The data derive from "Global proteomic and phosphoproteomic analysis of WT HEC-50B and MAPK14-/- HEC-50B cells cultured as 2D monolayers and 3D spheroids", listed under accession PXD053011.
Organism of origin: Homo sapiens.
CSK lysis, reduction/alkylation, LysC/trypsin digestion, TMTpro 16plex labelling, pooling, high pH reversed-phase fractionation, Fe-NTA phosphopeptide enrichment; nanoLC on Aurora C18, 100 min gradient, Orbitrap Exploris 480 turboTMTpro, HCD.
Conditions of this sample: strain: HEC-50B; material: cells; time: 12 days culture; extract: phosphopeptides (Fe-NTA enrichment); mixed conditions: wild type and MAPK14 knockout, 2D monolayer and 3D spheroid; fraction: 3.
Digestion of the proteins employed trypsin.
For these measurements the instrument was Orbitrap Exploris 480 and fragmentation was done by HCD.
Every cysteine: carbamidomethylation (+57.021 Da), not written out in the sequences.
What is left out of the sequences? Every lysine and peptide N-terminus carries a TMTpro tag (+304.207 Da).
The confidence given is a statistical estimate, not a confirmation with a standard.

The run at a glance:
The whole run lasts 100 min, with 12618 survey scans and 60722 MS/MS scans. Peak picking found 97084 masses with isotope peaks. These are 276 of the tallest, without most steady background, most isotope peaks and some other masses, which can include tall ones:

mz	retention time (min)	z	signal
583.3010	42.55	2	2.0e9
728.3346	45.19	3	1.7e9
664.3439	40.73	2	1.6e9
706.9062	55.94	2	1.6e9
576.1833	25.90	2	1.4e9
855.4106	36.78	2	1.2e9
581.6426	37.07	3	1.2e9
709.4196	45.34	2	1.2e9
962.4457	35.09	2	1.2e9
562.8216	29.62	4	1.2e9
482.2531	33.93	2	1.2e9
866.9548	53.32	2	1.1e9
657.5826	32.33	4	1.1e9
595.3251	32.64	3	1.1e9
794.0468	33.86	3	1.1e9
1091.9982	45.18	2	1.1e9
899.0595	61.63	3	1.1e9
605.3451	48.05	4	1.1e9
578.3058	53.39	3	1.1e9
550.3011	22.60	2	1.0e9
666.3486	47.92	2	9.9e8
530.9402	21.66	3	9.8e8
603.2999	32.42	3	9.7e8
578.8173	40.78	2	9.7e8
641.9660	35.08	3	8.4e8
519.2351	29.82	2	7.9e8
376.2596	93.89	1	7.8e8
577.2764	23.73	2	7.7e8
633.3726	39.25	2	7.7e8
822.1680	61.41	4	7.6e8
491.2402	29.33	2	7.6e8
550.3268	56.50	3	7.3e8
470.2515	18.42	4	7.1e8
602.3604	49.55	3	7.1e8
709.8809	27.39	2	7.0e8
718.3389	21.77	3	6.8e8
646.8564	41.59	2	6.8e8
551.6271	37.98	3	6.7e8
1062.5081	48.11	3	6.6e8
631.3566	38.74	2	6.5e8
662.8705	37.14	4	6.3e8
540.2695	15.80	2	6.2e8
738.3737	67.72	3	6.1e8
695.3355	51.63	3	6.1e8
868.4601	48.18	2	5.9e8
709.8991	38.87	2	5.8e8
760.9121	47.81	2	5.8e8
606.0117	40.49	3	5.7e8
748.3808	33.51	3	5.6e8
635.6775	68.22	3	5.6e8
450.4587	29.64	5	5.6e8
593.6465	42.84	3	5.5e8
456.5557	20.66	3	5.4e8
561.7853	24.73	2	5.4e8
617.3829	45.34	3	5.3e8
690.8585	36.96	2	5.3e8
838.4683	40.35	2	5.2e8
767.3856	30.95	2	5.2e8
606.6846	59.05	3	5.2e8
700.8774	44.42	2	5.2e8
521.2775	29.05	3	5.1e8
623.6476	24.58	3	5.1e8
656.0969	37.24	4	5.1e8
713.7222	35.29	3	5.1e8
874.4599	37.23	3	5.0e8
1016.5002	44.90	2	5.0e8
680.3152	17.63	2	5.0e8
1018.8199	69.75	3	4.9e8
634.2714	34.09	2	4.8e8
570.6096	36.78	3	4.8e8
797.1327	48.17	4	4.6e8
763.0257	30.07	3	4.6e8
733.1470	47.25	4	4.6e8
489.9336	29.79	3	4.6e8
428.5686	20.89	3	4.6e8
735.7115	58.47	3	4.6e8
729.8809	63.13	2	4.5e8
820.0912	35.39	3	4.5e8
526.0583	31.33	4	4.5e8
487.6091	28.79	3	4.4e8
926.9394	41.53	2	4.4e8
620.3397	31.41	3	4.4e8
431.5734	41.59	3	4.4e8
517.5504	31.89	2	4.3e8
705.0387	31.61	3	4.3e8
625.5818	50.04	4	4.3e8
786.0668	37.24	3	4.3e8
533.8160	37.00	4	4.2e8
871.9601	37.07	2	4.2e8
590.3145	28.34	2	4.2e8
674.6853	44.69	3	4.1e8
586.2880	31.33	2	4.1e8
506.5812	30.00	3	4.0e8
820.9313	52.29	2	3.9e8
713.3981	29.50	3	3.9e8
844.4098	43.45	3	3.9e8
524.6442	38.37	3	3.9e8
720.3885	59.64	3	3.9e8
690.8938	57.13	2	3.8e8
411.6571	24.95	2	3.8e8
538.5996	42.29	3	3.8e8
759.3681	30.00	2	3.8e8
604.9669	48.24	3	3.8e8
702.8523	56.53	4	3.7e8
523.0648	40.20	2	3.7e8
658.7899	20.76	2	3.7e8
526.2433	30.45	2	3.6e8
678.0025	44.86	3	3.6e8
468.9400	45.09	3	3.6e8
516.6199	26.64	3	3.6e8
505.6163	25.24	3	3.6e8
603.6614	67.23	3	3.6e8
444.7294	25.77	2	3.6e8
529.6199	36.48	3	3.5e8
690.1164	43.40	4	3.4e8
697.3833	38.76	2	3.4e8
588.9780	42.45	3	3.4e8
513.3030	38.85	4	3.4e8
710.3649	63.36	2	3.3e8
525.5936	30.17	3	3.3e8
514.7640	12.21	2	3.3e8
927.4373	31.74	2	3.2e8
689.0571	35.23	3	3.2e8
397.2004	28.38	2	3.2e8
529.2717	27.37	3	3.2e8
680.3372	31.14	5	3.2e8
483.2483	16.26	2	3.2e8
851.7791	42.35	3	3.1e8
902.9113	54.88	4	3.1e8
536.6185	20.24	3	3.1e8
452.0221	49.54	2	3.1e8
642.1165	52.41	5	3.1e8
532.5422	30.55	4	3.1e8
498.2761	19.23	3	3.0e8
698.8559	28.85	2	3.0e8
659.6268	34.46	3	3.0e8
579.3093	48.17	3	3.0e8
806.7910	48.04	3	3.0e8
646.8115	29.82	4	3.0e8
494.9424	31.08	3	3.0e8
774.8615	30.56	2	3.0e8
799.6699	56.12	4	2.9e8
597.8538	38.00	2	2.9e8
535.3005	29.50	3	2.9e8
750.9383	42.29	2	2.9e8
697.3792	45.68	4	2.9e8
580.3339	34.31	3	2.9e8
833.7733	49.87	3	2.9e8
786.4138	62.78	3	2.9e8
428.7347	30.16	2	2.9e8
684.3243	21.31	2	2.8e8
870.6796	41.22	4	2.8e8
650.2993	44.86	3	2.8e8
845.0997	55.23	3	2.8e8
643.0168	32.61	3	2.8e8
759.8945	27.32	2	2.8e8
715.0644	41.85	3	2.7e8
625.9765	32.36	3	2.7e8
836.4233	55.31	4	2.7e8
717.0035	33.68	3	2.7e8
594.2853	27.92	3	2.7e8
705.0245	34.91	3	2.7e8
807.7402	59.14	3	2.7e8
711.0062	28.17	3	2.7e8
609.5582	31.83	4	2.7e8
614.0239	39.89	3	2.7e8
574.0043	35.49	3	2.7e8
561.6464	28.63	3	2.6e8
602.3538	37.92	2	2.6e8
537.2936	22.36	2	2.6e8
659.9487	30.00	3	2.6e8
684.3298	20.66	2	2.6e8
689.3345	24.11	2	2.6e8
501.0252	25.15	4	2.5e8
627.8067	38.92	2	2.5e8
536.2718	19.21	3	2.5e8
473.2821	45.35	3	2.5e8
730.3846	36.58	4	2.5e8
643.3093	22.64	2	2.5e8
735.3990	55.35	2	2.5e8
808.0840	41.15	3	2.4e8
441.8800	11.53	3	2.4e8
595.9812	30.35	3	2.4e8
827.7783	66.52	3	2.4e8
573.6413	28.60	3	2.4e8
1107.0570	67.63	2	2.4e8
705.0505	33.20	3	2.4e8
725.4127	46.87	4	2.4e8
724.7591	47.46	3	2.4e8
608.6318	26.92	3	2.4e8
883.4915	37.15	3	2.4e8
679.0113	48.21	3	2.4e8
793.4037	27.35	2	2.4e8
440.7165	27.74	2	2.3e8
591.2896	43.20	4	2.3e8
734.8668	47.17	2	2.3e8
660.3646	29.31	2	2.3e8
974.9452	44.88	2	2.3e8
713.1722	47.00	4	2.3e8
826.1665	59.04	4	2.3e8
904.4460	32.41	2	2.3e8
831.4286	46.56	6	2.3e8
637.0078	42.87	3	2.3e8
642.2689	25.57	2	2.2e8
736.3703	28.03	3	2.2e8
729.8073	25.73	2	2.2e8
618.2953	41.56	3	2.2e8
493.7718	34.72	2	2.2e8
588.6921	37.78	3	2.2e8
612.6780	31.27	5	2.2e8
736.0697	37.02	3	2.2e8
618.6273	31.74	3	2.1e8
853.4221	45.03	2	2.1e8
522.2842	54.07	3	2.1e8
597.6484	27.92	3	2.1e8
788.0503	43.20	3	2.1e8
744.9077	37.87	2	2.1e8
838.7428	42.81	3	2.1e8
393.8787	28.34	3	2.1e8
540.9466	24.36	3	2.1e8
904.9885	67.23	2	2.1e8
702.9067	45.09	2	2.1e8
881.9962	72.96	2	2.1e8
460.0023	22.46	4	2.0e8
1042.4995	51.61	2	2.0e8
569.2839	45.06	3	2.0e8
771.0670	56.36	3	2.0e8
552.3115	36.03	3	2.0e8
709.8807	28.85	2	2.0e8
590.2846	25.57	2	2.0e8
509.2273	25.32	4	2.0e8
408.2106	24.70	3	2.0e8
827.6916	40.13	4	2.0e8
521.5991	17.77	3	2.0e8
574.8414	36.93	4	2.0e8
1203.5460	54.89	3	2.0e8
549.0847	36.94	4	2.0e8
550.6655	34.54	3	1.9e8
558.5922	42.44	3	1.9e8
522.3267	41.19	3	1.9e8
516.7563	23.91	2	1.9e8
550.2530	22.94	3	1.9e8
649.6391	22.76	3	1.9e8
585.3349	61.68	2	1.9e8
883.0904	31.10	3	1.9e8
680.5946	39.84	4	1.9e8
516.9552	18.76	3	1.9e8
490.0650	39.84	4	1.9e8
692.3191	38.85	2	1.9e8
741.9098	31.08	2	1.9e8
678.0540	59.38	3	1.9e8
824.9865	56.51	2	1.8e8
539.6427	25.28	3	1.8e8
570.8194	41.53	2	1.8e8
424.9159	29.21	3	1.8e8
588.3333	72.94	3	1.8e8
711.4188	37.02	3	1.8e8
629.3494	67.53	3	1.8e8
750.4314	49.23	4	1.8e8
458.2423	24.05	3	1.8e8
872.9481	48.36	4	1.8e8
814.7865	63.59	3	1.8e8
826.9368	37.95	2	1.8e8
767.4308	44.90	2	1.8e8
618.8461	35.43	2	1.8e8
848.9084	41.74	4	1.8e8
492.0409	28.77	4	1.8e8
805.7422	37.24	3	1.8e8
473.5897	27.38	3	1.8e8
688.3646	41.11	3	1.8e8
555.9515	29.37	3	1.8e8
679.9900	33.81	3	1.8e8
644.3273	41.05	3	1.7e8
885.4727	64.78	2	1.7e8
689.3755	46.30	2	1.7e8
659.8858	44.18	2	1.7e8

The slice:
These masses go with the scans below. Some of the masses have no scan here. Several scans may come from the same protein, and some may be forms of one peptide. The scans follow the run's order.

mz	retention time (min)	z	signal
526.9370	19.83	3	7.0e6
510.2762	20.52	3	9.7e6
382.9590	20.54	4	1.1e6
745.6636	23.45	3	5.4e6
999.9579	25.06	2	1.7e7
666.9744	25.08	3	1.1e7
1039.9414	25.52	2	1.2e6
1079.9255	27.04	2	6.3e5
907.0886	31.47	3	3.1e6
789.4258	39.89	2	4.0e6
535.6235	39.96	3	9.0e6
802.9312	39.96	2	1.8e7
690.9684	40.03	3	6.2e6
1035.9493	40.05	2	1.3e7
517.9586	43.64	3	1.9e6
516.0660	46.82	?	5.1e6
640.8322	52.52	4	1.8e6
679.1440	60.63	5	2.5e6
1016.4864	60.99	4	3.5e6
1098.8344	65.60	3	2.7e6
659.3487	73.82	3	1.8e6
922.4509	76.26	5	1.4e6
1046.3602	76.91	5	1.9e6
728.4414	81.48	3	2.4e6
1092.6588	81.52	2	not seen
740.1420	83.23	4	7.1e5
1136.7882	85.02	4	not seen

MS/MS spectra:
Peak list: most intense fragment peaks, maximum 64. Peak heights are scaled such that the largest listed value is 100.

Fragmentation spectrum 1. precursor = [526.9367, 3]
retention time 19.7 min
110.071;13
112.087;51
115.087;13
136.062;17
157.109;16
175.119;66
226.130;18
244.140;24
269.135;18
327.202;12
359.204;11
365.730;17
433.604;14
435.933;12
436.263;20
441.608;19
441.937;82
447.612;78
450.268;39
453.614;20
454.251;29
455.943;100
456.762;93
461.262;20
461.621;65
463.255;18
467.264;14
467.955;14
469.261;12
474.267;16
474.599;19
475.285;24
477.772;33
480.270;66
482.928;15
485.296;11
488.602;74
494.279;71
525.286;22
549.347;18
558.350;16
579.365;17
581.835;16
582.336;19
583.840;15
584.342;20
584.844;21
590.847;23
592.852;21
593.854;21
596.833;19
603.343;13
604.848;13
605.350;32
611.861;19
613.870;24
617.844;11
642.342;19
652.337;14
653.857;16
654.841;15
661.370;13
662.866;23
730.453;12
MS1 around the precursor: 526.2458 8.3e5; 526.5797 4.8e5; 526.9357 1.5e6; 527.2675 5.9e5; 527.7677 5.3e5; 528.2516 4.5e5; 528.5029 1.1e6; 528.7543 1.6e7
Suggested sequence: no peptide assigned

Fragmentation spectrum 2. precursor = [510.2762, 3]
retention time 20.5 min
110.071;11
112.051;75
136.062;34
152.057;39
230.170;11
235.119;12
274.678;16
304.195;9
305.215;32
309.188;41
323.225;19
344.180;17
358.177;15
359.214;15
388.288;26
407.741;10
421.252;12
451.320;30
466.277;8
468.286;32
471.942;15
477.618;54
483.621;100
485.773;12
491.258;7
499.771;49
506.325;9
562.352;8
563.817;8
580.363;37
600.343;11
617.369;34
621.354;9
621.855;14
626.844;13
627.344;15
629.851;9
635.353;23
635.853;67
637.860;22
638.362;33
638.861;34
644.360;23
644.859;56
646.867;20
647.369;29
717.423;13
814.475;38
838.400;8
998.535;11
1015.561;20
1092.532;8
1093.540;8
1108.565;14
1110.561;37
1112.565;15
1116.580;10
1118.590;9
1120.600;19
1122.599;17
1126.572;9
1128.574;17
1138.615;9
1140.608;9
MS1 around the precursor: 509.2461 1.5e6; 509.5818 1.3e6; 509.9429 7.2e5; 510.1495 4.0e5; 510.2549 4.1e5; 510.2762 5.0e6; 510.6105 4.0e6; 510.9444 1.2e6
Suggested sequence: SRS[+79.9663]PHEK (0.98)
What each peak is: 451.320 y1, 580.363 y2, 717.423 y3, 359.214 y3++, 814.475 y4, 407.741 y4++, 274.678 b2++, 358.177 b3++, 562.352 y2-H2O, 617.369 b3-H3PO4, 309.188 b3-H3PO4++, 477.618 precursor-H3PO4+++, 110.071 immonium H, 305.215 intact tag

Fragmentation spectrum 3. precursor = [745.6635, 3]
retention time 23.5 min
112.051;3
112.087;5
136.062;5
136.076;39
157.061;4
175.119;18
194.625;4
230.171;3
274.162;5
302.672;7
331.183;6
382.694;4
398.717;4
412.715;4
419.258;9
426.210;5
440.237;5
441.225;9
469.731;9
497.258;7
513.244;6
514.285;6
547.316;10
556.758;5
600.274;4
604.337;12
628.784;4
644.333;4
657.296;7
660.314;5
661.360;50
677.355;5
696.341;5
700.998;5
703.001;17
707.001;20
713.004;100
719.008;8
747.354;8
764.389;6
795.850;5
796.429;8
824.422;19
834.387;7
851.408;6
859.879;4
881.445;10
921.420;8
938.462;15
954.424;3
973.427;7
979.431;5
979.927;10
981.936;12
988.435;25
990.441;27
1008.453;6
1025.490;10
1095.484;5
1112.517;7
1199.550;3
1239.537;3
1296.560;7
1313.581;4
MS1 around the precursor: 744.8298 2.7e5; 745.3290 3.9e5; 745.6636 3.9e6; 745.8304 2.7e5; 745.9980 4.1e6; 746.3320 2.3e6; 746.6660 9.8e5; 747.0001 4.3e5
Suggested sequence: NQGGYGGSSSSSSYGS[+79.9663]GRR (0.90); alternatively NQGGYGGSSSSSS[+79.9663]YGSGRR (0.05)
The fragments leave the site open.
What each peak is under the best match: 175.119 y1, 194.625 y3++, 419.258 b1, 547.316 b2, 604.337 b3, 661.360 b4, 824.422 b5, 881.445 b6, 938.462 b7, 1025.490 b8, 514.285 y5-H3PO4, 382.694 y7-H3PO4++, 851.408 y8-H3PO4, 426.210 y8-H3PO4++, 513.244 y10-H3PO4++, 556.758 y11-H3PO4++, 600.274 y12-H3PO4++, 628.784 y13-H3PO4++, 1313.581 y14-H3PO4, 657.296 y14-H3PO4++, 795.850 y17-H3PO4++, 859.879 y18-H3PO4++, 644.333 b4-NH3, 796.429 a5, 713.004 precursor-H3PO4+++, 112.087 immonium R-NH3, 136.076 immonium Y

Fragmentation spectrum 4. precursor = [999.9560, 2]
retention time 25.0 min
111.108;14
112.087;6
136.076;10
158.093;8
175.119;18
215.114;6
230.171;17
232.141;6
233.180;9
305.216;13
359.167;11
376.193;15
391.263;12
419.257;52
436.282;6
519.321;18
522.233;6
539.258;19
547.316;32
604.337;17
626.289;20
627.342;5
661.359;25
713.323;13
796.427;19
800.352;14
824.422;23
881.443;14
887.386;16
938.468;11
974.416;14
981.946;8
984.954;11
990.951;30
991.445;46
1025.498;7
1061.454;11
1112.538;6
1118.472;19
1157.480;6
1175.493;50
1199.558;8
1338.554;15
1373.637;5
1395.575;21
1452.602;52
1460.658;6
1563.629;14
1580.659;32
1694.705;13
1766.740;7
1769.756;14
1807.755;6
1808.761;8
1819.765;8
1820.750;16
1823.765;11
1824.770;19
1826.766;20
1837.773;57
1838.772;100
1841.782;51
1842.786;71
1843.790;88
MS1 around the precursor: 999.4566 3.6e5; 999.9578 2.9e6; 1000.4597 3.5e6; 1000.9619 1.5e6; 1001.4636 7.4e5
Relative to scan 3, the neutral mass is about 236.07 Da lighter. Recurring here: that scan's b2, b3, b4, b5, b6, b7, b8 and y1.
Suggested sequence: NQGGYGGSSSSSSYGSGR (0.99)
What each peak is: 175.119 y1, 232.141 y2, 376.193 y4, 539.258 y5, 626.289 y6, 713.323 y7, 800.352 y8, 887.386 y9, 974.416 y10, 1061.454 y11, 1118.472 y12, 1175.493 y13, 1338.554 y14, 1395.575 y15, 1452.602 y16, 1580.659 y17, 419.257 b1, 547.316 b2, 604.337 b3, 661.359 b4, 824.422 b5, 881.443 b6, 938.468 b7, 1025.498 b8, 1112.538 b9, 1199.558 b10, 1373.637 b12, 1460.658 b13, 158.093 y1-NH3, 215.114 y2-NH3, 359.167 y4-NH3, 522.233 y5-NH3, 1157.480 y13-H2O, 1563.629 y17-NH3, 1807.755 b17-NH3, 391.263 a1, 519.321 a2, 796.427 a5, 990.951 precursor-H2O++, 991.445 precursor-NH3++, 112.087 immonium R-NH3, 136.076 immonium Y, 305.216 intact tag, 1808.761 b17-NH3 iso1

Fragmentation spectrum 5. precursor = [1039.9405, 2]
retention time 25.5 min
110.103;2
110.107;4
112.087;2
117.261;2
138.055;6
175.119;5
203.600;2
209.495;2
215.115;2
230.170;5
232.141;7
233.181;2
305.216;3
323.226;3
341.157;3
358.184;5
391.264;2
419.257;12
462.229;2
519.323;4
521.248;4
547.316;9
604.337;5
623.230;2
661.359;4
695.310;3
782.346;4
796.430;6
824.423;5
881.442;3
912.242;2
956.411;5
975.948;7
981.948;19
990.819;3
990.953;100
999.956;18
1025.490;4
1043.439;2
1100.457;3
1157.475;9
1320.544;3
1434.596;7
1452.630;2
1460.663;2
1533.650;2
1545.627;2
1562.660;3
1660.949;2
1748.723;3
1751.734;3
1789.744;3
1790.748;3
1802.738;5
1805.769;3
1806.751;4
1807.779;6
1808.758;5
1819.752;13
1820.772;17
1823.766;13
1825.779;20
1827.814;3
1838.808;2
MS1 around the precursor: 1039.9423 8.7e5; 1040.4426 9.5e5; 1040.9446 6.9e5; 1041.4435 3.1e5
Against scan 4, this peptide measures about 79.97 Da heavier. Recurring here: that scan's b3, b4, b5, b6, b8, b13, y1 and y2.
Suggested sequence: NQGGYGGSSSSSSYGS[+79.9663]GR (0.99)
What each peak is: 175.119 y1, 232.141 y2, 419.257 b1, 547.316 b2, 604.337 b3, 661.359 b4, 824.423 b5, 881.442 b6, 1025.490 b8, 1460.663 b13, 215.115 y2-NH3, 358.184 y4-H3PO4, 521.248 y5-H3PO4, 695.310 y7-H3PO4, 782.346 y8-H3PO4, 956.411 y10-H3PO4, 1043.439 y11-H3PO4, 1100.457 y12-H3PO4, 1157.475 y13-H3PO4, 1320.544 y14-H3PO4, 1434.596 y16-H3PO4, 1562.660 y17-H3PO4, 391.264 a1, 519.323 a2, 796.430 a5, 990.953 precursor-H3PO4++, 112.087 immonium R-NH3, 305.216 intact tag

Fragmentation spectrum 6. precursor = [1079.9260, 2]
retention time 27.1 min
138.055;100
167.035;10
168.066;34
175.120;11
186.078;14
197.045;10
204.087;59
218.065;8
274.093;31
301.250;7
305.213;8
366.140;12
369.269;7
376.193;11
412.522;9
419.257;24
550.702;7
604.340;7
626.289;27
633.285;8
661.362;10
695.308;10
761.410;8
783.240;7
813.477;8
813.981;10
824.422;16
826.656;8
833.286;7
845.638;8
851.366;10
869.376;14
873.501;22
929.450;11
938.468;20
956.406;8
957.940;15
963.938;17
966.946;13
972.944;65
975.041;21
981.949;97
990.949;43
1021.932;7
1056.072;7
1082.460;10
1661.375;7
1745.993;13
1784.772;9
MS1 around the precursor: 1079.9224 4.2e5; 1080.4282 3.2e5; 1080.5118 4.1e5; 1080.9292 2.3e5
Compared with scan 5, this peptide measures about 79.97 Da heavier. Shared peaks include scan 5's b1, b3, b4, b5 and y1.
Suggested sequence: NQGGYGGS[+79.9663]SSSS[+79.9663]SYGSGR (0.70); alternatively NQGGYGGSS[+79.9663]SSS[+79.9663]SYGSGR (0.10); alternatively NQGGYGGS[+79.9663]SSS[+79.9663]SSYGSGR (0.05)
The fragments leave the site open.
What each peak is under the best match: 175.120 y1, 376.193 y4, 626.289 y6, 419.257 b1, 604.340 b3, 661.362 b4, 824.422 b5, 938.468 b7, 695.308 y7-H3PO4, 869.376 y9-H3PO4, 956.406 y10-H3PO4, 305.213 intact tag

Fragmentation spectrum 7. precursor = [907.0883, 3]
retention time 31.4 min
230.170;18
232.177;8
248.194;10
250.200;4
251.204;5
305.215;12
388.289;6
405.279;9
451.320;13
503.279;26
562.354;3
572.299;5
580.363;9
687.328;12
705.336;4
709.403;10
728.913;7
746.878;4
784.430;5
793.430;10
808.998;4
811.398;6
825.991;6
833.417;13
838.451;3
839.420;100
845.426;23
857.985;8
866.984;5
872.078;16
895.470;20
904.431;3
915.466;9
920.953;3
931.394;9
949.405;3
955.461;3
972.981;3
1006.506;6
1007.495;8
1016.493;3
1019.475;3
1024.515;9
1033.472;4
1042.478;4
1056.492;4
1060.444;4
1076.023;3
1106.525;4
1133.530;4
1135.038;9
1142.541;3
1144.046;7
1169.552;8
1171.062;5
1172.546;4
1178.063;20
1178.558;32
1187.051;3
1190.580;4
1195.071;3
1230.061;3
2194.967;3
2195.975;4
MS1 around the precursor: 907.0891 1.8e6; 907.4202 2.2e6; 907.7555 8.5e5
Suggested sequence: unknown

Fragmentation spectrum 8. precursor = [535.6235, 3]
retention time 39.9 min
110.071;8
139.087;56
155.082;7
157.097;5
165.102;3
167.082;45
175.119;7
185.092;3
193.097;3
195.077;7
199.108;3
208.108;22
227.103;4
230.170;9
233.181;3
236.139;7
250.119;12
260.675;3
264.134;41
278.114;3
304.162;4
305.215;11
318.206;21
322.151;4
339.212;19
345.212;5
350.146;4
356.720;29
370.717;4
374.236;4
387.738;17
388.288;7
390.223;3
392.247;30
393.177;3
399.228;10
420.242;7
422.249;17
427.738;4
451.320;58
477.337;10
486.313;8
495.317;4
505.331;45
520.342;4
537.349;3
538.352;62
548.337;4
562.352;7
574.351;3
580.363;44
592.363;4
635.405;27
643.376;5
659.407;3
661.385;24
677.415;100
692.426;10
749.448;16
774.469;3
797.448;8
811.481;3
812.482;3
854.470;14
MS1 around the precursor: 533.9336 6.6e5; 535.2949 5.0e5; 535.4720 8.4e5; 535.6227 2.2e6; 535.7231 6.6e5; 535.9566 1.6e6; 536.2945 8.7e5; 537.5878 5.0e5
Suggested sequence: SLSS[+79.9663]PGGPSK (0.98)
What each peak is: 451.320 y1, 538.352 y2, 635.405 y3, 318.206 y3++, 692.426 y4, 749.448 y5, 392.247 b1, 505.331 b2, 592.363 b3, 520.342 y2-H2O, 260.675 y2-H2O++, 574.351 b3-H2O, 661.385 b4-H3PO4, 477.337 a2, 305.215 intact tag

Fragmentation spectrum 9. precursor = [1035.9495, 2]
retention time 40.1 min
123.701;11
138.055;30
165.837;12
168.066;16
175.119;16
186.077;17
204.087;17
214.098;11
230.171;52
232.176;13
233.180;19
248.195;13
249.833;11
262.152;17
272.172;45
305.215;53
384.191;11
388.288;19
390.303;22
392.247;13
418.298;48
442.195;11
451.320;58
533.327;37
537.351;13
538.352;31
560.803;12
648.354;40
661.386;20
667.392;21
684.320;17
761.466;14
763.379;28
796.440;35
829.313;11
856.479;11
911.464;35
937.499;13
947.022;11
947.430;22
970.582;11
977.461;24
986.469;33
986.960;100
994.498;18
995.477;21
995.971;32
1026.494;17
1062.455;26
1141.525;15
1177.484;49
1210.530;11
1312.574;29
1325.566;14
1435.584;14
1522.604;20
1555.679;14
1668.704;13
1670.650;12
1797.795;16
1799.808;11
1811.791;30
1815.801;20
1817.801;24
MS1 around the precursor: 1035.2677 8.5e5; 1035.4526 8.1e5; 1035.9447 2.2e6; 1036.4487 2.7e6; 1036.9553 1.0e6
Suggested sequence: LDDDS[+79.9663]DDDEESK (0.99)
What each peak is: 451.320 y1, 538.352 y2, 667.392 y3, 796.440 y4, 911.464 y5, 1026.494 y6, 1141.525 y7, 418.298 b1, 533.327 b2, 648.354 b3, 763.379 b4, 1210.530 y8-H3PO4, 1325.566 y9-H3PO4, 947.430 b6-H3PO4, 1062.455 b7-H3PO4, 1177.484 b8-H3PO4, 1522.604 b11-H3PO4, 390.303 a1, 986.960 precursor-H3PO4++, 305.215 intact tag

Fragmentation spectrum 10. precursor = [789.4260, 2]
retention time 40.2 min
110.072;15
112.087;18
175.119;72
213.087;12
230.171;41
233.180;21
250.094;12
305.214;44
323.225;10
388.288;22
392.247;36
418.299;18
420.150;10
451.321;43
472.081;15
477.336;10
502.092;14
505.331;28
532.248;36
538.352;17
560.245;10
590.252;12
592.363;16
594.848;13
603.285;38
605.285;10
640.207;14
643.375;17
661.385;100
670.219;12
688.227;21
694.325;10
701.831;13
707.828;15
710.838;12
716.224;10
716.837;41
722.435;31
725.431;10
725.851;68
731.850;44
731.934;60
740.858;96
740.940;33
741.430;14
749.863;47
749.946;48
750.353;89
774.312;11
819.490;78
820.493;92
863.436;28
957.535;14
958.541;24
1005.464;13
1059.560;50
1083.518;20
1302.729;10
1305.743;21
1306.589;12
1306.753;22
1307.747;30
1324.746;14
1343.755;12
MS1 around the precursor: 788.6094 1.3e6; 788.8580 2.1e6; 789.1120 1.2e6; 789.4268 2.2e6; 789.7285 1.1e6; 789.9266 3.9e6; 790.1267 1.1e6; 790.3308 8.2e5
Suggested sequence: SLSS[+79.9663]PPSSK (0.99)
What each peak is: 451.321 y1, 538.352 y2, 722.435 y4, 819.490 y5, 392.247 b1, 505.331 b2, 592.363 b3, 661.385 b4-H3PO4, 477.336 a2, 305.214 intact tag

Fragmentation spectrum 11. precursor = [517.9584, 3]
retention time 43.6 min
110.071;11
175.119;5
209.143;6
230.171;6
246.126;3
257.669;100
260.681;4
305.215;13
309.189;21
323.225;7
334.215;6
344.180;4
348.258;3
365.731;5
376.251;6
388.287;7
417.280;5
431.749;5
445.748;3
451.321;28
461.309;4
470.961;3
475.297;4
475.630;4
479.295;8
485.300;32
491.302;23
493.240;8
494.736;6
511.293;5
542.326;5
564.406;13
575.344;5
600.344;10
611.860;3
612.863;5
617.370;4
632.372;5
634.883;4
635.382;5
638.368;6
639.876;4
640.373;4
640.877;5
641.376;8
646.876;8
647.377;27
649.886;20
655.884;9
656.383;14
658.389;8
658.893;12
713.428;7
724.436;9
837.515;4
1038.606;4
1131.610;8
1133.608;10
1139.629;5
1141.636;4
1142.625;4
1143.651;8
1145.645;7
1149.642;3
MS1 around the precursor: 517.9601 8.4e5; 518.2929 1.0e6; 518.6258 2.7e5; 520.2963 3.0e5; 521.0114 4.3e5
Suggested sequence: RSS[+79.9663]LCLK (0.60); alternatively RS[+79.9663]SLCLK (0.40)
The fragments leave the site open.
What each peak is under the best match: 451.321 y1, 564.406 y2, 724.436 y3, 837.515 y4, 494.736 b5++, 617.370 b3-H3PO4, 309.189 b3-H3PO4++, 365.731 b4-H3PO4++, 445.748 b5-H3PO4++, 485.300 precursor-H3PO4+++, 305.215 intact tag

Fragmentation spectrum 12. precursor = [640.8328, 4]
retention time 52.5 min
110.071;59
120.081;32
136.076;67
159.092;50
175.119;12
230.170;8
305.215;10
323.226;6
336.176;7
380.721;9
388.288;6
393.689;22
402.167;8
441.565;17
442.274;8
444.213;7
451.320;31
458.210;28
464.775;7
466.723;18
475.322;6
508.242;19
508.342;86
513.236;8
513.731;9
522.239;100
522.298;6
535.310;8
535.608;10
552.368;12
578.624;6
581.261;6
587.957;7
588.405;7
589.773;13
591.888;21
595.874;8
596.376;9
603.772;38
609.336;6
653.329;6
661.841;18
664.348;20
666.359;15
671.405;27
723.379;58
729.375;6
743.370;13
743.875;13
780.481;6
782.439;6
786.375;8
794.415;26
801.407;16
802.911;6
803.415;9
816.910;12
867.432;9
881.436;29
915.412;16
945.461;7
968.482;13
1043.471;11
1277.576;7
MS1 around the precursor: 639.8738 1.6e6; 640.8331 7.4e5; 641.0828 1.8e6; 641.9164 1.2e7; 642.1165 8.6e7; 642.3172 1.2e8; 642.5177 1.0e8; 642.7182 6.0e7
Suggested sequence: TEEHHLRDYFEQYGK (0.99)
What each peak is: 451.320 y1, 508.342 y2, 671.405 y3, 535.310 b2, 664.348 b3, 801.407 b4, 661.841 b8++, 441.565 b8+++, 743.370 b9++, 816.910 b10++, 881.436 b11++, 587.957 b11+++, 945.461 b12++, 782.439 y4-NH3, 803.415 y10-NH3++, 653.329 b8-NH3++, 110.071 immonium H, 120.081 immonium F, 136.076 immonium Y, 305.215 intact tag, 743.875 b9++ iso1

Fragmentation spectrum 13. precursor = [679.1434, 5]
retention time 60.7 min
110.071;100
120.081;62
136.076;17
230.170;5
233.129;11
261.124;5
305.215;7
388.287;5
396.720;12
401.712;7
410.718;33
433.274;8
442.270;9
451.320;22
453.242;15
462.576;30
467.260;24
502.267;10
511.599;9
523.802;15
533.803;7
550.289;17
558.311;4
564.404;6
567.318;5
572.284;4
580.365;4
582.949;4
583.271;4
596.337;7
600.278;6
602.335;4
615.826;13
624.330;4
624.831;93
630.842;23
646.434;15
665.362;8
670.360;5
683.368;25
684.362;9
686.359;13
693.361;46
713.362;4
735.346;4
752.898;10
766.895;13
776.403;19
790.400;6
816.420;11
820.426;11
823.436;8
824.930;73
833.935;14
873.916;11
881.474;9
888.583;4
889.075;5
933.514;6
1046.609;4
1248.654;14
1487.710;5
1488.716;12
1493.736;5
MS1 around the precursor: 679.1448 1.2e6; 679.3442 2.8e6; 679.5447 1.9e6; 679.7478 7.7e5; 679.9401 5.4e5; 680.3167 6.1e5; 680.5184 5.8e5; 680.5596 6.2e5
Suggested sequence: QYSHLLSDHFLPYQGHNS[+79.9663]FREK (0.99)
What each peak is: 451.320 y1, 580.365 y2, 442.270 y4++, 873.916 y11++, 582.949 y11+++, 433.274 b1, 596.337 b2, 683.368 b3, 820.426 b4, 410.718 b4++, 933.514 b5, 467.260 b5++, 523.802 b6++, 567.318 b7++, 1248.654 b8, 624.831 b8++, 693.361 b9++, 462.576 b9+++, 766.895 b10++, 511.599 b10+++, 823.436 b11++, 533.803 y6-H3PO4++, 602.335 y7-H3PO4++, 630.842 y8-H3PO4++, 735.346 y9-NH3++, 776.403 y10-H3PO4++, 824.930 y11-H3PO4++, 881.474 y12-H3PO4++, 665.362 b3-H2O, 401.712 b4-H2O++, 558.311 b7-H2O++, 615.826 b8-H2O++, 684.362 b9-H2O++, 233.129 internal PY-CO, 261.124 internal PY, 502.267 internal LPYQ, 110.071 immonium H, 120.081 immonium F, 136.076 immonium Y, 305.215 intact tag

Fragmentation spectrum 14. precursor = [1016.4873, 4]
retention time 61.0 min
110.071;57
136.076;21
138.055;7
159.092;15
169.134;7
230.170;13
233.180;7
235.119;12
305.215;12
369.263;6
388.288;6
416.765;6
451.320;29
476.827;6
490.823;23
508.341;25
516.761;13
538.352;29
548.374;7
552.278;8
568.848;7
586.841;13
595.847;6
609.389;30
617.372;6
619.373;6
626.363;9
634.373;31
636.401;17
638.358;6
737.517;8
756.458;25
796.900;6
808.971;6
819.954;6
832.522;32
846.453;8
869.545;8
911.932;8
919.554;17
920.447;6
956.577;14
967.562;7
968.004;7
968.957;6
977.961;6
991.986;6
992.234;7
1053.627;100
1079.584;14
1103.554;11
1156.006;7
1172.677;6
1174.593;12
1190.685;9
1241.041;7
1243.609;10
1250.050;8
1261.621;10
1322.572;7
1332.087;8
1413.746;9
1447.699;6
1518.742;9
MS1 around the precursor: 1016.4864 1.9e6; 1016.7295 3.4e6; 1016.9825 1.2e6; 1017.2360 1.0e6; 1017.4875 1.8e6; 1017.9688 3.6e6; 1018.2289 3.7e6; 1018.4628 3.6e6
Suggested sequence: KSGVSS[+79.9663]DNEDDDDEEDGNYLHPSLFASK (0.50); alternatively KSGVS[+79.9663]SDNEDDDDEEDGNYLHPSLFASK (0.35)
The fragments leave the site open.
What each peak is under the best match: 451.320 y1, 538.352 y2, 609.389 y3, 756.458 y4, 869.545 y5, 956.577 y6, 1053.627 y7, 1190.685 y8, 595.847 y8++, 737.517 b1, 369.263 b1++, 490.823 b4++, 796.900 b9++, 1172.677 y8-H2O, 586.841 y8-H2O++, 568.848 b6-H3PO4++, 626.363 b7-H3PO4++, 920.447 b12-H3PO4++, 977.961 b13-H3PO4++, 1250.050 b18-H3PO4++, 991.986 precursor-H3PO4++++, 235.119 internal HP, 110.071 immonium H, 136.076 immonium Y, 305.215 intact tag, 992.234 precursor-H3PO4++++ iso1

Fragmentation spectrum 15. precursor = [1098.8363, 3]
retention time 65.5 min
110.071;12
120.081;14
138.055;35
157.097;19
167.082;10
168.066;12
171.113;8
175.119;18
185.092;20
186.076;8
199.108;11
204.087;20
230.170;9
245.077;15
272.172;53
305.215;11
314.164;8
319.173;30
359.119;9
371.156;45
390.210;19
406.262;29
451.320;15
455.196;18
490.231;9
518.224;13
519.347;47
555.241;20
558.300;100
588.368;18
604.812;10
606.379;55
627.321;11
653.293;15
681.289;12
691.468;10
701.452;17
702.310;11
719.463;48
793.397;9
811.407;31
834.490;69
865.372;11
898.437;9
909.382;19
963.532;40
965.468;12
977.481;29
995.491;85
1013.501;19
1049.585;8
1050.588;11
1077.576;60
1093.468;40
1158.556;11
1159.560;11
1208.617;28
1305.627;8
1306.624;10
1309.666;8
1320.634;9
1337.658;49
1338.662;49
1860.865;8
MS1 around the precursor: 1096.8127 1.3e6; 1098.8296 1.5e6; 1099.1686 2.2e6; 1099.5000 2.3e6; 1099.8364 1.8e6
Suggested sequence: TISIDENMEPSPTGDFYPSPSS[+79.9663]PAAGSR (0.98)
What each peak is: 175.119 y1, 319.173 y3, 390.210 y4, 558.300 y6, 909.382 y9, 455.196 y9++, 1093.468 y11, 702.310 y13++, 406.262 b1, 519.347 b2, 606.379 b3, 719.463 b4, 834.490 b5, 963.532 b6, 1077.576 b7, 1208.617 b8, 1337.658 b9, 627.321 y7-H3PO4, 314.164 y7-H3PO4++, 811.407 y9-H3PO4, 898.437 y10-H3PO4, 995.491 y11-H3PO4, 1158.556 y12-H3PO4, 1305.627 y13-H3PO4, 588.368 b3-H2O, 701.452 b4-H2O, 1320.634 b9-NH3, 691.468 a4, 1049.585 a7, 1309.666 a9, 157.097 internal PS-CO, 167.082 internal PS-H2O, 171.113 internal PT-CO, 185.092 internal PS, 199.108 internal PT, 245.077 internal DE, 359.119 internal DEN, 371.156 internal PTGD, 518.224 internal PTGDF, 555.241 internal PSPTGD, 681.289 internal PTGDFY, 120.081 immonium F, 305.215 intact tag, 1050.588 a7 iso1, 1159.560 y12-H3PO4 iso1, 1306.624 y13-H3PO4 iso1, 1338.662 b9 iso1

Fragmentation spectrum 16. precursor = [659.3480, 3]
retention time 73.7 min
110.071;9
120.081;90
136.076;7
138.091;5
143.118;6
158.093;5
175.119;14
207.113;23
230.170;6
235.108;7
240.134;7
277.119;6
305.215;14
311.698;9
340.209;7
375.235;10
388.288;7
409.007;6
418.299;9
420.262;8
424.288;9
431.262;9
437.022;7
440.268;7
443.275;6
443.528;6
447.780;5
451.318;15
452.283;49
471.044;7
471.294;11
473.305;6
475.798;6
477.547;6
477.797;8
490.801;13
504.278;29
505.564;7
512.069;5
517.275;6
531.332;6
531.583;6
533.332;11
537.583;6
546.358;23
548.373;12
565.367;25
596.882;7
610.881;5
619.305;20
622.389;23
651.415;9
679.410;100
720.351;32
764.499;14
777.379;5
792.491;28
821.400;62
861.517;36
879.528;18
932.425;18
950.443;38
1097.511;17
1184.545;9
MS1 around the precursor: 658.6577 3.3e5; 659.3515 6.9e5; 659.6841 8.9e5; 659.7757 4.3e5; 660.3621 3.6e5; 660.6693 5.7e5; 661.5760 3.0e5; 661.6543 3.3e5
Suggested sequence: FIGGLSFETTDESLR (0.99)
What each peak is: 175.119 y1, 375.235 y3, 504.278 y4, 619.305 y5, 720.351 y6, 821.400 y7, 950.443 y8, 1097.511 y9, 1184.545 y10, 452.283 b1, 565.367 b2, 622.389 b3, 679.410 b4, 792.491 b5, 879.528 b6, 158.093 y1-NH3, 932.425 y8-H2O, 861.517 b6-H2O, 424.288 a1, 651.415 a4, 764.499 a5, 207.113 internal SF-CO, 235.108 internal SF, 277.119 internal FE, 120.081 immonium F, 305.215 intact tag

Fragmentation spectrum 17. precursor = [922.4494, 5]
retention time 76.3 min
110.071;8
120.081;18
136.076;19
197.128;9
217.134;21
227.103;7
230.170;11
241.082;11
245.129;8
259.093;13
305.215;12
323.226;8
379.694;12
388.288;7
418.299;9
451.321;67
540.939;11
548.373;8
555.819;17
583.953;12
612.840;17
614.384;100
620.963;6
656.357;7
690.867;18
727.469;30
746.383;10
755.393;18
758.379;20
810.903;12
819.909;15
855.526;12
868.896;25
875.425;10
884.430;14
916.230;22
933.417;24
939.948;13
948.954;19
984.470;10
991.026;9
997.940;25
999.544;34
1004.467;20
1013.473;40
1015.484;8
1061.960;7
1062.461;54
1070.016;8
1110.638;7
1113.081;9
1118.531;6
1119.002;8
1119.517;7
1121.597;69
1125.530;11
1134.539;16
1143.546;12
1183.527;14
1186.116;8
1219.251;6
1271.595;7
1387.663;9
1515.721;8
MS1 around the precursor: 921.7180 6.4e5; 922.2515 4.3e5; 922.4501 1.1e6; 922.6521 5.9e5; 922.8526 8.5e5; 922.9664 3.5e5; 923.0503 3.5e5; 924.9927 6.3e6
Suggested sequence: EKEDNSS[+79.9663]EEEEEIEPFPEERENFLQQLYK selected as M+1 (0.90); alternatively EKEDNS[+79.9663]SEEEEEIEPFPEERENFLQQLYK selected as M+1 (0.05)
The fragments leave the site open.
What each peak is under the best match: 451.321 y1, 614.384 y2, 727.469 y3, 855.526 y4, 999.544 y13++, 1121.597 y15++, 1186.116 y16++, 1110.638 b4, 555.819 b4++, 612.840 b5++, 656.357 b6++, 868.896 b9++, 933.417 b10++, 997.940 b11++, 1062.461 b12++, 1119.002 b13++, 1183.527 b14++, 991.026 y13-NH3++, 1113.081 y15-NH3++, 690.867 b7-H3PO4++, 755.393 b8-H3PO4++, 819.909 b9-H3PO4++, 884.430 b10-H3PO4++, 948.954 b11-H3PO4++, 1013.473 b12-H3PO4++, 1070.016 b13-H3PO4++, 1134.539 b14-H3PO4++, 217.134 internal PF-CO, 227.103 internal EP, 241.082 internal EE-H2O, 245.129 internal PF, 259.093 internal EE, 120.081 immonium F, 136.076 immonium Y, 305.215 intact tag

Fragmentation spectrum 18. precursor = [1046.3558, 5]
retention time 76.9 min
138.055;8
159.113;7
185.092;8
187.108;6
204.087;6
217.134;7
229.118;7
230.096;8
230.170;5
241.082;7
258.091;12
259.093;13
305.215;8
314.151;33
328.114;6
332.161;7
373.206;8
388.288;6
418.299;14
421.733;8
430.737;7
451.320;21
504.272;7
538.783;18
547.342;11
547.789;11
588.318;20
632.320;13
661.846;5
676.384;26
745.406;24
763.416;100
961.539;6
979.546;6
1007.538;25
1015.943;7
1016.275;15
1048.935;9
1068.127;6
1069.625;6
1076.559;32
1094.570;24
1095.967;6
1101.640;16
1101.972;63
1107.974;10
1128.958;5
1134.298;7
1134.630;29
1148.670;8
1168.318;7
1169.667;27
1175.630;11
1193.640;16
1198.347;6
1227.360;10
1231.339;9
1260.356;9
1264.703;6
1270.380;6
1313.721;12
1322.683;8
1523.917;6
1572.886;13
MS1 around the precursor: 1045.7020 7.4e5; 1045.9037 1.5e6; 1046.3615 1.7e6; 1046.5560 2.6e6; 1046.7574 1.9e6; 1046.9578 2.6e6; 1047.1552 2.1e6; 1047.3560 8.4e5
Suggested sequence: IEESPFSVEESSTTPCPLLTGGRPLPTLEVKPPDRPSS[+79.9663]K (0.50); alternatively IEESPFSVEESSTTPCPLLTGGRPLPTLEVKPPDRPS[+79.9663]SK (0.25)
The fragments leave the site open.
What each peak is under the best match: 451.320 y1, 1134.298 y25+++, 418.299 b1, 547.342 b2, 676.384 b3, 763.416 b4, 1007.538 b6, 1094.570 b7, 1193.640 b8, 1322.683 b9, 1169.667 y8-H3PO4, 745.406 b4-H2O, 1076.559 b7-H2O, 1175.630 b8-H2O, 979.546 a6, 314.151 internal SPF-H2O, 332.161 internal SPF, 305.215 intact tag, 1134.630 y25+++ iso1

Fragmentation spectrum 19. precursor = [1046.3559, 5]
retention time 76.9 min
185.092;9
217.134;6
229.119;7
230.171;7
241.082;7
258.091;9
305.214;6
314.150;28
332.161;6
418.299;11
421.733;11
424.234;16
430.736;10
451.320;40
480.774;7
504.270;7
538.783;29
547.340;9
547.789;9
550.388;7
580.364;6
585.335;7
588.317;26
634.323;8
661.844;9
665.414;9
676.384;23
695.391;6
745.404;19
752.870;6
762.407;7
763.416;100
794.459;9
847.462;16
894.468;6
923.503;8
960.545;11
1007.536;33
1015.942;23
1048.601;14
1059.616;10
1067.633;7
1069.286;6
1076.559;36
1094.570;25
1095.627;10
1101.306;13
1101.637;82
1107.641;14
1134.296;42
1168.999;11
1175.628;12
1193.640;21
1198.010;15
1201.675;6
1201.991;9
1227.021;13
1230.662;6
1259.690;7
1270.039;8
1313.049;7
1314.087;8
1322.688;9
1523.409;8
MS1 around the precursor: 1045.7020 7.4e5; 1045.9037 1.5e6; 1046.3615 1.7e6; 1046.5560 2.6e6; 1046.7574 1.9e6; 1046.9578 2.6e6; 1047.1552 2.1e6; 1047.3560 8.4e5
Suggested sequence: IEESPFSVEESSTTPCPLLTGGRPLPTLEVKPPDRPSS[+79.9663]K (0.60); alternatively IEESPFSVEESSTTPCPLLTGGRPLPTLEVKPPDRPS[+79.9663]SK (0.25)
The fragments leave the site open.
What each peak is under the best match: 451.320 y1, 634.323 y8++, 1048.601 y23+++, 1134.296 y25+++, 1230.662 y28+++, 1259.690 y29+++, 418.299 b1, 547.340 b2, 676.384 b3, 763.416 b4, 1007.536 b6, 1094.570 b7, 1193.640 b8, 1322.688 b9, 585.335 y8-H3PO4++, 1523.409 y23-H3PO4++, 745.404 b4-H2O, 1076.559 b7-H2O, 1175.628 b8-H2O, 185.092 internal SP, 229.119 internal VE, 258.091 internal PC, 314.150 internal SPF-H2O, 332.161 internal SPF, 305.214 intact tag

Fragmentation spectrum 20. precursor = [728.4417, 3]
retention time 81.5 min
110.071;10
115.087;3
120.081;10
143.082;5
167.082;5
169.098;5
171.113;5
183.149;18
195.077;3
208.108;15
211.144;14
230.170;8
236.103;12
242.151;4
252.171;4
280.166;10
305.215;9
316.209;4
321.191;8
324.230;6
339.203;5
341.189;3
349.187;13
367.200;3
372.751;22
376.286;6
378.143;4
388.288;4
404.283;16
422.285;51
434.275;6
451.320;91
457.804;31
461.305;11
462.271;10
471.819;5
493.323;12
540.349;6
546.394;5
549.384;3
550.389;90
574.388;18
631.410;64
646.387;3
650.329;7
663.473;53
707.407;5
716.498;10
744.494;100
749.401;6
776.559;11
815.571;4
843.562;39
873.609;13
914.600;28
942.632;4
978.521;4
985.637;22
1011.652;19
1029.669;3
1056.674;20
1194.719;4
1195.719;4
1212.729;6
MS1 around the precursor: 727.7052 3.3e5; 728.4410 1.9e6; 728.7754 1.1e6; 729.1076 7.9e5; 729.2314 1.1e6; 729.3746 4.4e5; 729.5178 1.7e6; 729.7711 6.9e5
Suggested sequence: VGIGLVAAASS[+79.9663]PLLVK (0.98)
What each peak is: 451.320 y1, 550.389 y2, 663.473 y3, 776.559 y4, 873.609 y5, 404.283 b1, 461.305 b2, 574.388 b3, 631.410 b4, 744.494 b5, 843.562 b6, 914.600 b7, 985.637 b8, 1056.674 b9, 942.632 y6-H3PO4, 471.819 y6-H3PO4++, 1029.669 y7-H3PO4, 1212.729 b11-H3PO4, 376.286 a1, 546.394 a3, 716.498 a5, 815.571 a6, 115.087 internal AA-CO, 143.082 internal AA, 171.113 internal GI, 183.149 internal PL-CO, 211.144 internal PL, 242.151 internal VAA, 324.230 internal PLL, 378.143 internal S[+79.9663]PL, 305.215 intact tag

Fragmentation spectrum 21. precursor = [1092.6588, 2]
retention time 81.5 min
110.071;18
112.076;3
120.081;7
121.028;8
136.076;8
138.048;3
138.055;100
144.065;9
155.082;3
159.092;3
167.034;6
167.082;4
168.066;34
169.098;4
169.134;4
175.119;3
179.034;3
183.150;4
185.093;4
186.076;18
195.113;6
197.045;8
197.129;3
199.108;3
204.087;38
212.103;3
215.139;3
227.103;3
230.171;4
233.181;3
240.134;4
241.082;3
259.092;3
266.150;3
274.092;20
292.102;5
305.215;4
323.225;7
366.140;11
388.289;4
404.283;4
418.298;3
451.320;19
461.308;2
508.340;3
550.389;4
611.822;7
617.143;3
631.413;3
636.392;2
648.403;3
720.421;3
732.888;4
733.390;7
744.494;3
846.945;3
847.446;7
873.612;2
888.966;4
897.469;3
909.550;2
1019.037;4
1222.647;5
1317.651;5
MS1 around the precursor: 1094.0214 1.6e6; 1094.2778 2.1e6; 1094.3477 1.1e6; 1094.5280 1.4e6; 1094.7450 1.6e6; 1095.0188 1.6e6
Suggested sequence: VGIGLVAAASS[+79.9663]PLLVK selected as M+1 (0.50); alternatively VGIGLVAAAS[+79.9663]SPLLVK selected as M+1 (0.20)
The fragments leave the site open.
What each peak is under the best match: 451.320 y1, 550.389 y2, 873.612 y5, 720.421 y11++, 404.283 b1, 461.308 b2, 631.413 b4, 744.494 b5, 305.215 intact tag

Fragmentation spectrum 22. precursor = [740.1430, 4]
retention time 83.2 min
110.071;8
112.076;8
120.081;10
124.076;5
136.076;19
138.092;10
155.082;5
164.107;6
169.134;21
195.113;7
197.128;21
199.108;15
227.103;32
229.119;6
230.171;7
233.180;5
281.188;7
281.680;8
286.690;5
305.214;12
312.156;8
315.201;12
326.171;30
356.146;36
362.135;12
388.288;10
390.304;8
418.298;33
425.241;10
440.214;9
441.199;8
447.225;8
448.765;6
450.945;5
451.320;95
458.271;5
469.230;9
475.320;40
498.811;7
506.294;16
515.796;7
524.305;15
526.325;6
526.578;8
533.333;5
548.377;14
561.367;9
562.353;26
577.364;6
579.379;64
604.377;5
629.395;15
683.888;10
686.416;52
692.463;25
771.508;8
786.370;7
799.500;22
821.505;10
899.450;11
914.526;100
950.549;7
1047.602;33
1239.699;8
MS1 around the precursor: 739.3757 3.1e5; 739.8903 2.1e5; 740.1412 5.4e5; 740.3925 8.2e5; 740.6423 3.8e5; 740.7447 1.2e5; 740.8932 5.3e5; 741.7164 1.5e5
Suggested sequence: LGPGGLDPVEVYES[+79.9663]LPEELQK (0.75); alternatively LGPGGLDPVEVY[+79.9663]ESLPEELQK (0.20)
The fragments leave the site open.
What each peak is under the best match: 451.320 y1, 579.379 y2, 692.463 y3, 821.505 y4, 950.549 y5, 1047.602 y6, 524.305 y6++, 418.298 b1, 475.320 b2, 629.395 b4, 686.416 b5, 799.500 b6, 914.526 b7, 1239.699 b10, 561.367 y2-H2O, 562.353 y2-NH3, 281.680 y2-NH3++, 515.796 y6-NH3++, 390.304 a1, 771.508 a6, 155.082 internal GP, 169.134 internal PV-CO, 197.128 internal PV, 199.108 internal PE-CO, 227.103 internal PE, 229.119 internal LD, 312.156 internal DPV, 326.171 internal LDP, 356.146 internal PEE, 425.241 internal LDPV, 440.214 internal PGGLD, 441.199 internal DPVE, 469.230 internal LPEE, 136.076 immonium Y, 305.214 intact tag

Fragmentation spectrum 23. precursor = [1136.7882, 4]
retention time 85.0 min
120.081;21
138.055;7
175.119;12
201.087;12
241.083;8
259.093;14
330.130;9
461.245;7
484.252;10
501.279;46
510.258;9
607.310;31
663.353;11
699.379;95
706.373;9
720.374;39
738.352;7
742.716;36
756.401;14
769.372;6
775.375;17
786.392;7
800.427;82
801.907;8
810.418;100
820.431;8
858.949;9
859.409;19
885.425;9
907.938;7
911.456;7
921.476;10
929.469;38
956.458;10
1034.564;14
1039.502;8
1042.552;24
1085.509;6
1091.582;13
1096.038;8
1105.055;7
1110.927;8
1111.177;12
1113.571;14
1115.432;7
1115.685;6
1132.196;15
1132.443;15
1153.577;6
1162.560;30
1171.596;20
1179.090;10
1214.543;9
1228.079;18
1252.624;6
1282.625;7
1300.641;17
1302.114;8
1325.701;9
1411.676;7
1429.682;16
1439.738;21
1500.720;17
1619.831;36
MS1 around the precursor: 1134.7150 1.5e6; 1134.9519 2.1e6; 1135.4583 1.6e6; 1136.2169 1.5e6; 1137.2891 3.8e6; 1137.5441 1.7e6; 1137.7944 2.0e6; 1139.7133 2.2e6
Suggested sequence: GLGCQTLGPHNPT[+79.9663]PPPSLDMFAEELAEEELETPTPTQR (0.99)
What each peak is: 175.119 y1, 501.279 y4, 699.379 y6, 800.427 y7, 929.469 y8, 1042.552 y9, 1171.596 y10, 1300.641 y11, 1429.682 y12, 1500.720 y13, 820.431 b5, 921.476 b6, 1034.564 b7, 1091.582 b8, 1325.701 b10, 663.353 b10++, 1439.738 b11, 720.374 b11++, 859.409 b13++, 907.938 b14++, 956.458 b15++, 1105.055 b18++, 1162.560 b19++, 1228.079 b20++, 484.252 y4-NH3, 911.456 y8-H2O, 1153.577 y10-H2O, 1282.625 y11-H2O, 1411.676 y12-H2O, 1619.831 b13-H3PO4, 810.418 b13-H3PO4++, 858.949 b14-H3PO4++, 1039.502 b17-H2O++, 1096.038 b18-H2O++, 1113.571 b19-H3PO4++, 1179.090 b20-H3PO4++, 1252.624 b21-H3PO4++, 201.087 internal AE, 241.083 internal EE-H2O, 259.093 internal EE, 330.130 internal AEE, 510.258 internal PPSLD, 607.310 internal PPPSLD, 120.081 immonium F

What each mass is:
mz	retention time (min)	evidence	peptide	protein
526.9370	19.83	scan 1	unassigned	-
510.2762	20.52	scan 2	SRS[+79.9663]PHEK	SFSWAP
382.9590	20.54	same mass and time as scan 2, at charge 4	SRS[+79.9663]PHEK	SFSWAP
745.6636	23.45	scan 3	NQGGYGGSSSSSSYGS[+79.9663]GRR (site uncertain)	HNRNPA1 (or a close relative)
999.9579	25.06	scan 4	NQGGYGGSSSSSSYGSGR	HNRNPA1 (or a close relative)
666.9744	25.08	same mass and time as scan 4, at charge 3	NQGGYGGSSSSSSYGSGR	HNRNPA1 (or a close relative)
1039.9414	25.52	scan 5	NQGGYGGSSSSSSYGS[+79.9663]GR	HNRNPA1 (or a close relative)
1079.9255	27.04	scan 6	NQGGYGGS[+79.9663]SSSS[+79.9663]SYGSGR (site uncertain)	HNRNPA1 (or a close relative)
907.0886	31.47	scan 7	unassigned	-
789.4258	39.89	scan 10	SLSS[+79.9663]PPSSK	NFIB (or a close relative)
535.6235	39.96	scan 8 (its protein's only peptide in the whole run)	SLSS[+79.9663]PGGPSK	ASPSCR1 (rests on one peptide)
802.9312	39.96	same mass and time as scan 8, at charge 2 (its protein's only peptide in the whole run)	SLSS[+79.9663]PGGPSK	ASPSCR1 (rests on one peptide)
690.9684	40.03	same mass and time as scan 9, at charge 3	LDDDS[+79.9663]DDDEESK	SFSWAP
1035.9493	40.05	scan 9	LDDDS[+79.9663]DDDEESK	SFSWAP
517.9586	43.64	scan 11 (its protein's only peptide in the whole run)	RSS[+79.9663]LCLK (site uncertain)	ARID4B (rests on one peptide)
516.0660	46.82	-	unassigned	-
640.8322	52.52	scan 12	TEEHHLRDYFEQYGK	HNRNPA1 (or a close relative)
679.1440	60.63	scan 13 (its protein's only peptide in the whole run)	QYSHLLSDHFLPYQGHNS[+79.9663]FREK	TRMT11 (rests on one peptide)
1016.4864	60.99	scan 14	KSGVSS[+79.9663]DNEDDDDEEDGNYLHPSLFASK (site uncertain)	SFSWAP
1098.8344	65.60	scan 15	TISIDENMEPSPTGDFYPSPSS[+79.9663]PAAGSR	NFIB (or a close relative)
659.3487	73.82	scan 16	FIGGLSFETTDESLR	HNRNPA1 (or a close relative)
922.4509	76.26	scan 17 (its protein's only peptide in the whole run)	EKEDNSS[+79.9663]EEEEEIEPFPEERENFLQQLYK selected as M+1 (site uncertain)	ARID4B (rests on one peptide)
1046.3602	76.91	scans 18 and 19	IEESPFSVEESSTTPCPLLTGGRPLPTLEVKPPDRPSS[+79.9663]K (site uncertain)	SFSWAP
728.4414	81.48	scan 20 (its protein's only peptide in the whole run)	VGIGLVAAASS[+79.9663]PLLVK	SKIL (rests on one peptide)
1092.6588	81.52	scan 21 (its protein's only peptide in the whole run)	VGIGLVAAASS[+79.9663]PLLVK selected as M+1 (only a guess)	SKIL, if the peptide is right (rests on one peptide)
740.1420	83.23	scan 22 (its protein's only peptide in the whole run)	LGPGGLDPVEVYES[+79.9663]LPEELQK (site uncertain)	CDC37 (rests on one peptide)
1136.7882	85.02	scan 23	GLGCQTLGPHNPT[+79.9663]PPPSLDMFAEELAEEELETPTPTQR	CD2BP2

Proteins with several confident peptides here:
- Scans 2, 9, 14 and 19: 4 peptides of Splicing factor, suppressor of white-apricot homolog (SFSWAP, Q12872). These scans cover residues 278-305, 600-611, 706-744 and 844-850 of its 951 residues. Scan 18 may belong here too.
- Scans 3, 4, 5, 6, 12 and 16: 4 peptides of Heterogeneous nuclear ribonucleoprotein A1 (HNRNPA1, P09651). These scans cover residues 17-31, 116-130 and 353-371 of its 372 residues. Each could also come from a close relative.
- Scans 10 and 15: 2 peptides of Isoform 5 of Nuclear factor 1 B-type (NFIB, O00712-5). These scans cover residues 262-270 and 274-301 of its 494 residues. Each could also come from a close relative.
- Scans 11 and 17: 2 peptides of AT-rich interactive domain-containing protein 4B (ARID4B, Q4LE39). These scans cover residues 103-109 and 290-318 of its 1312 residues.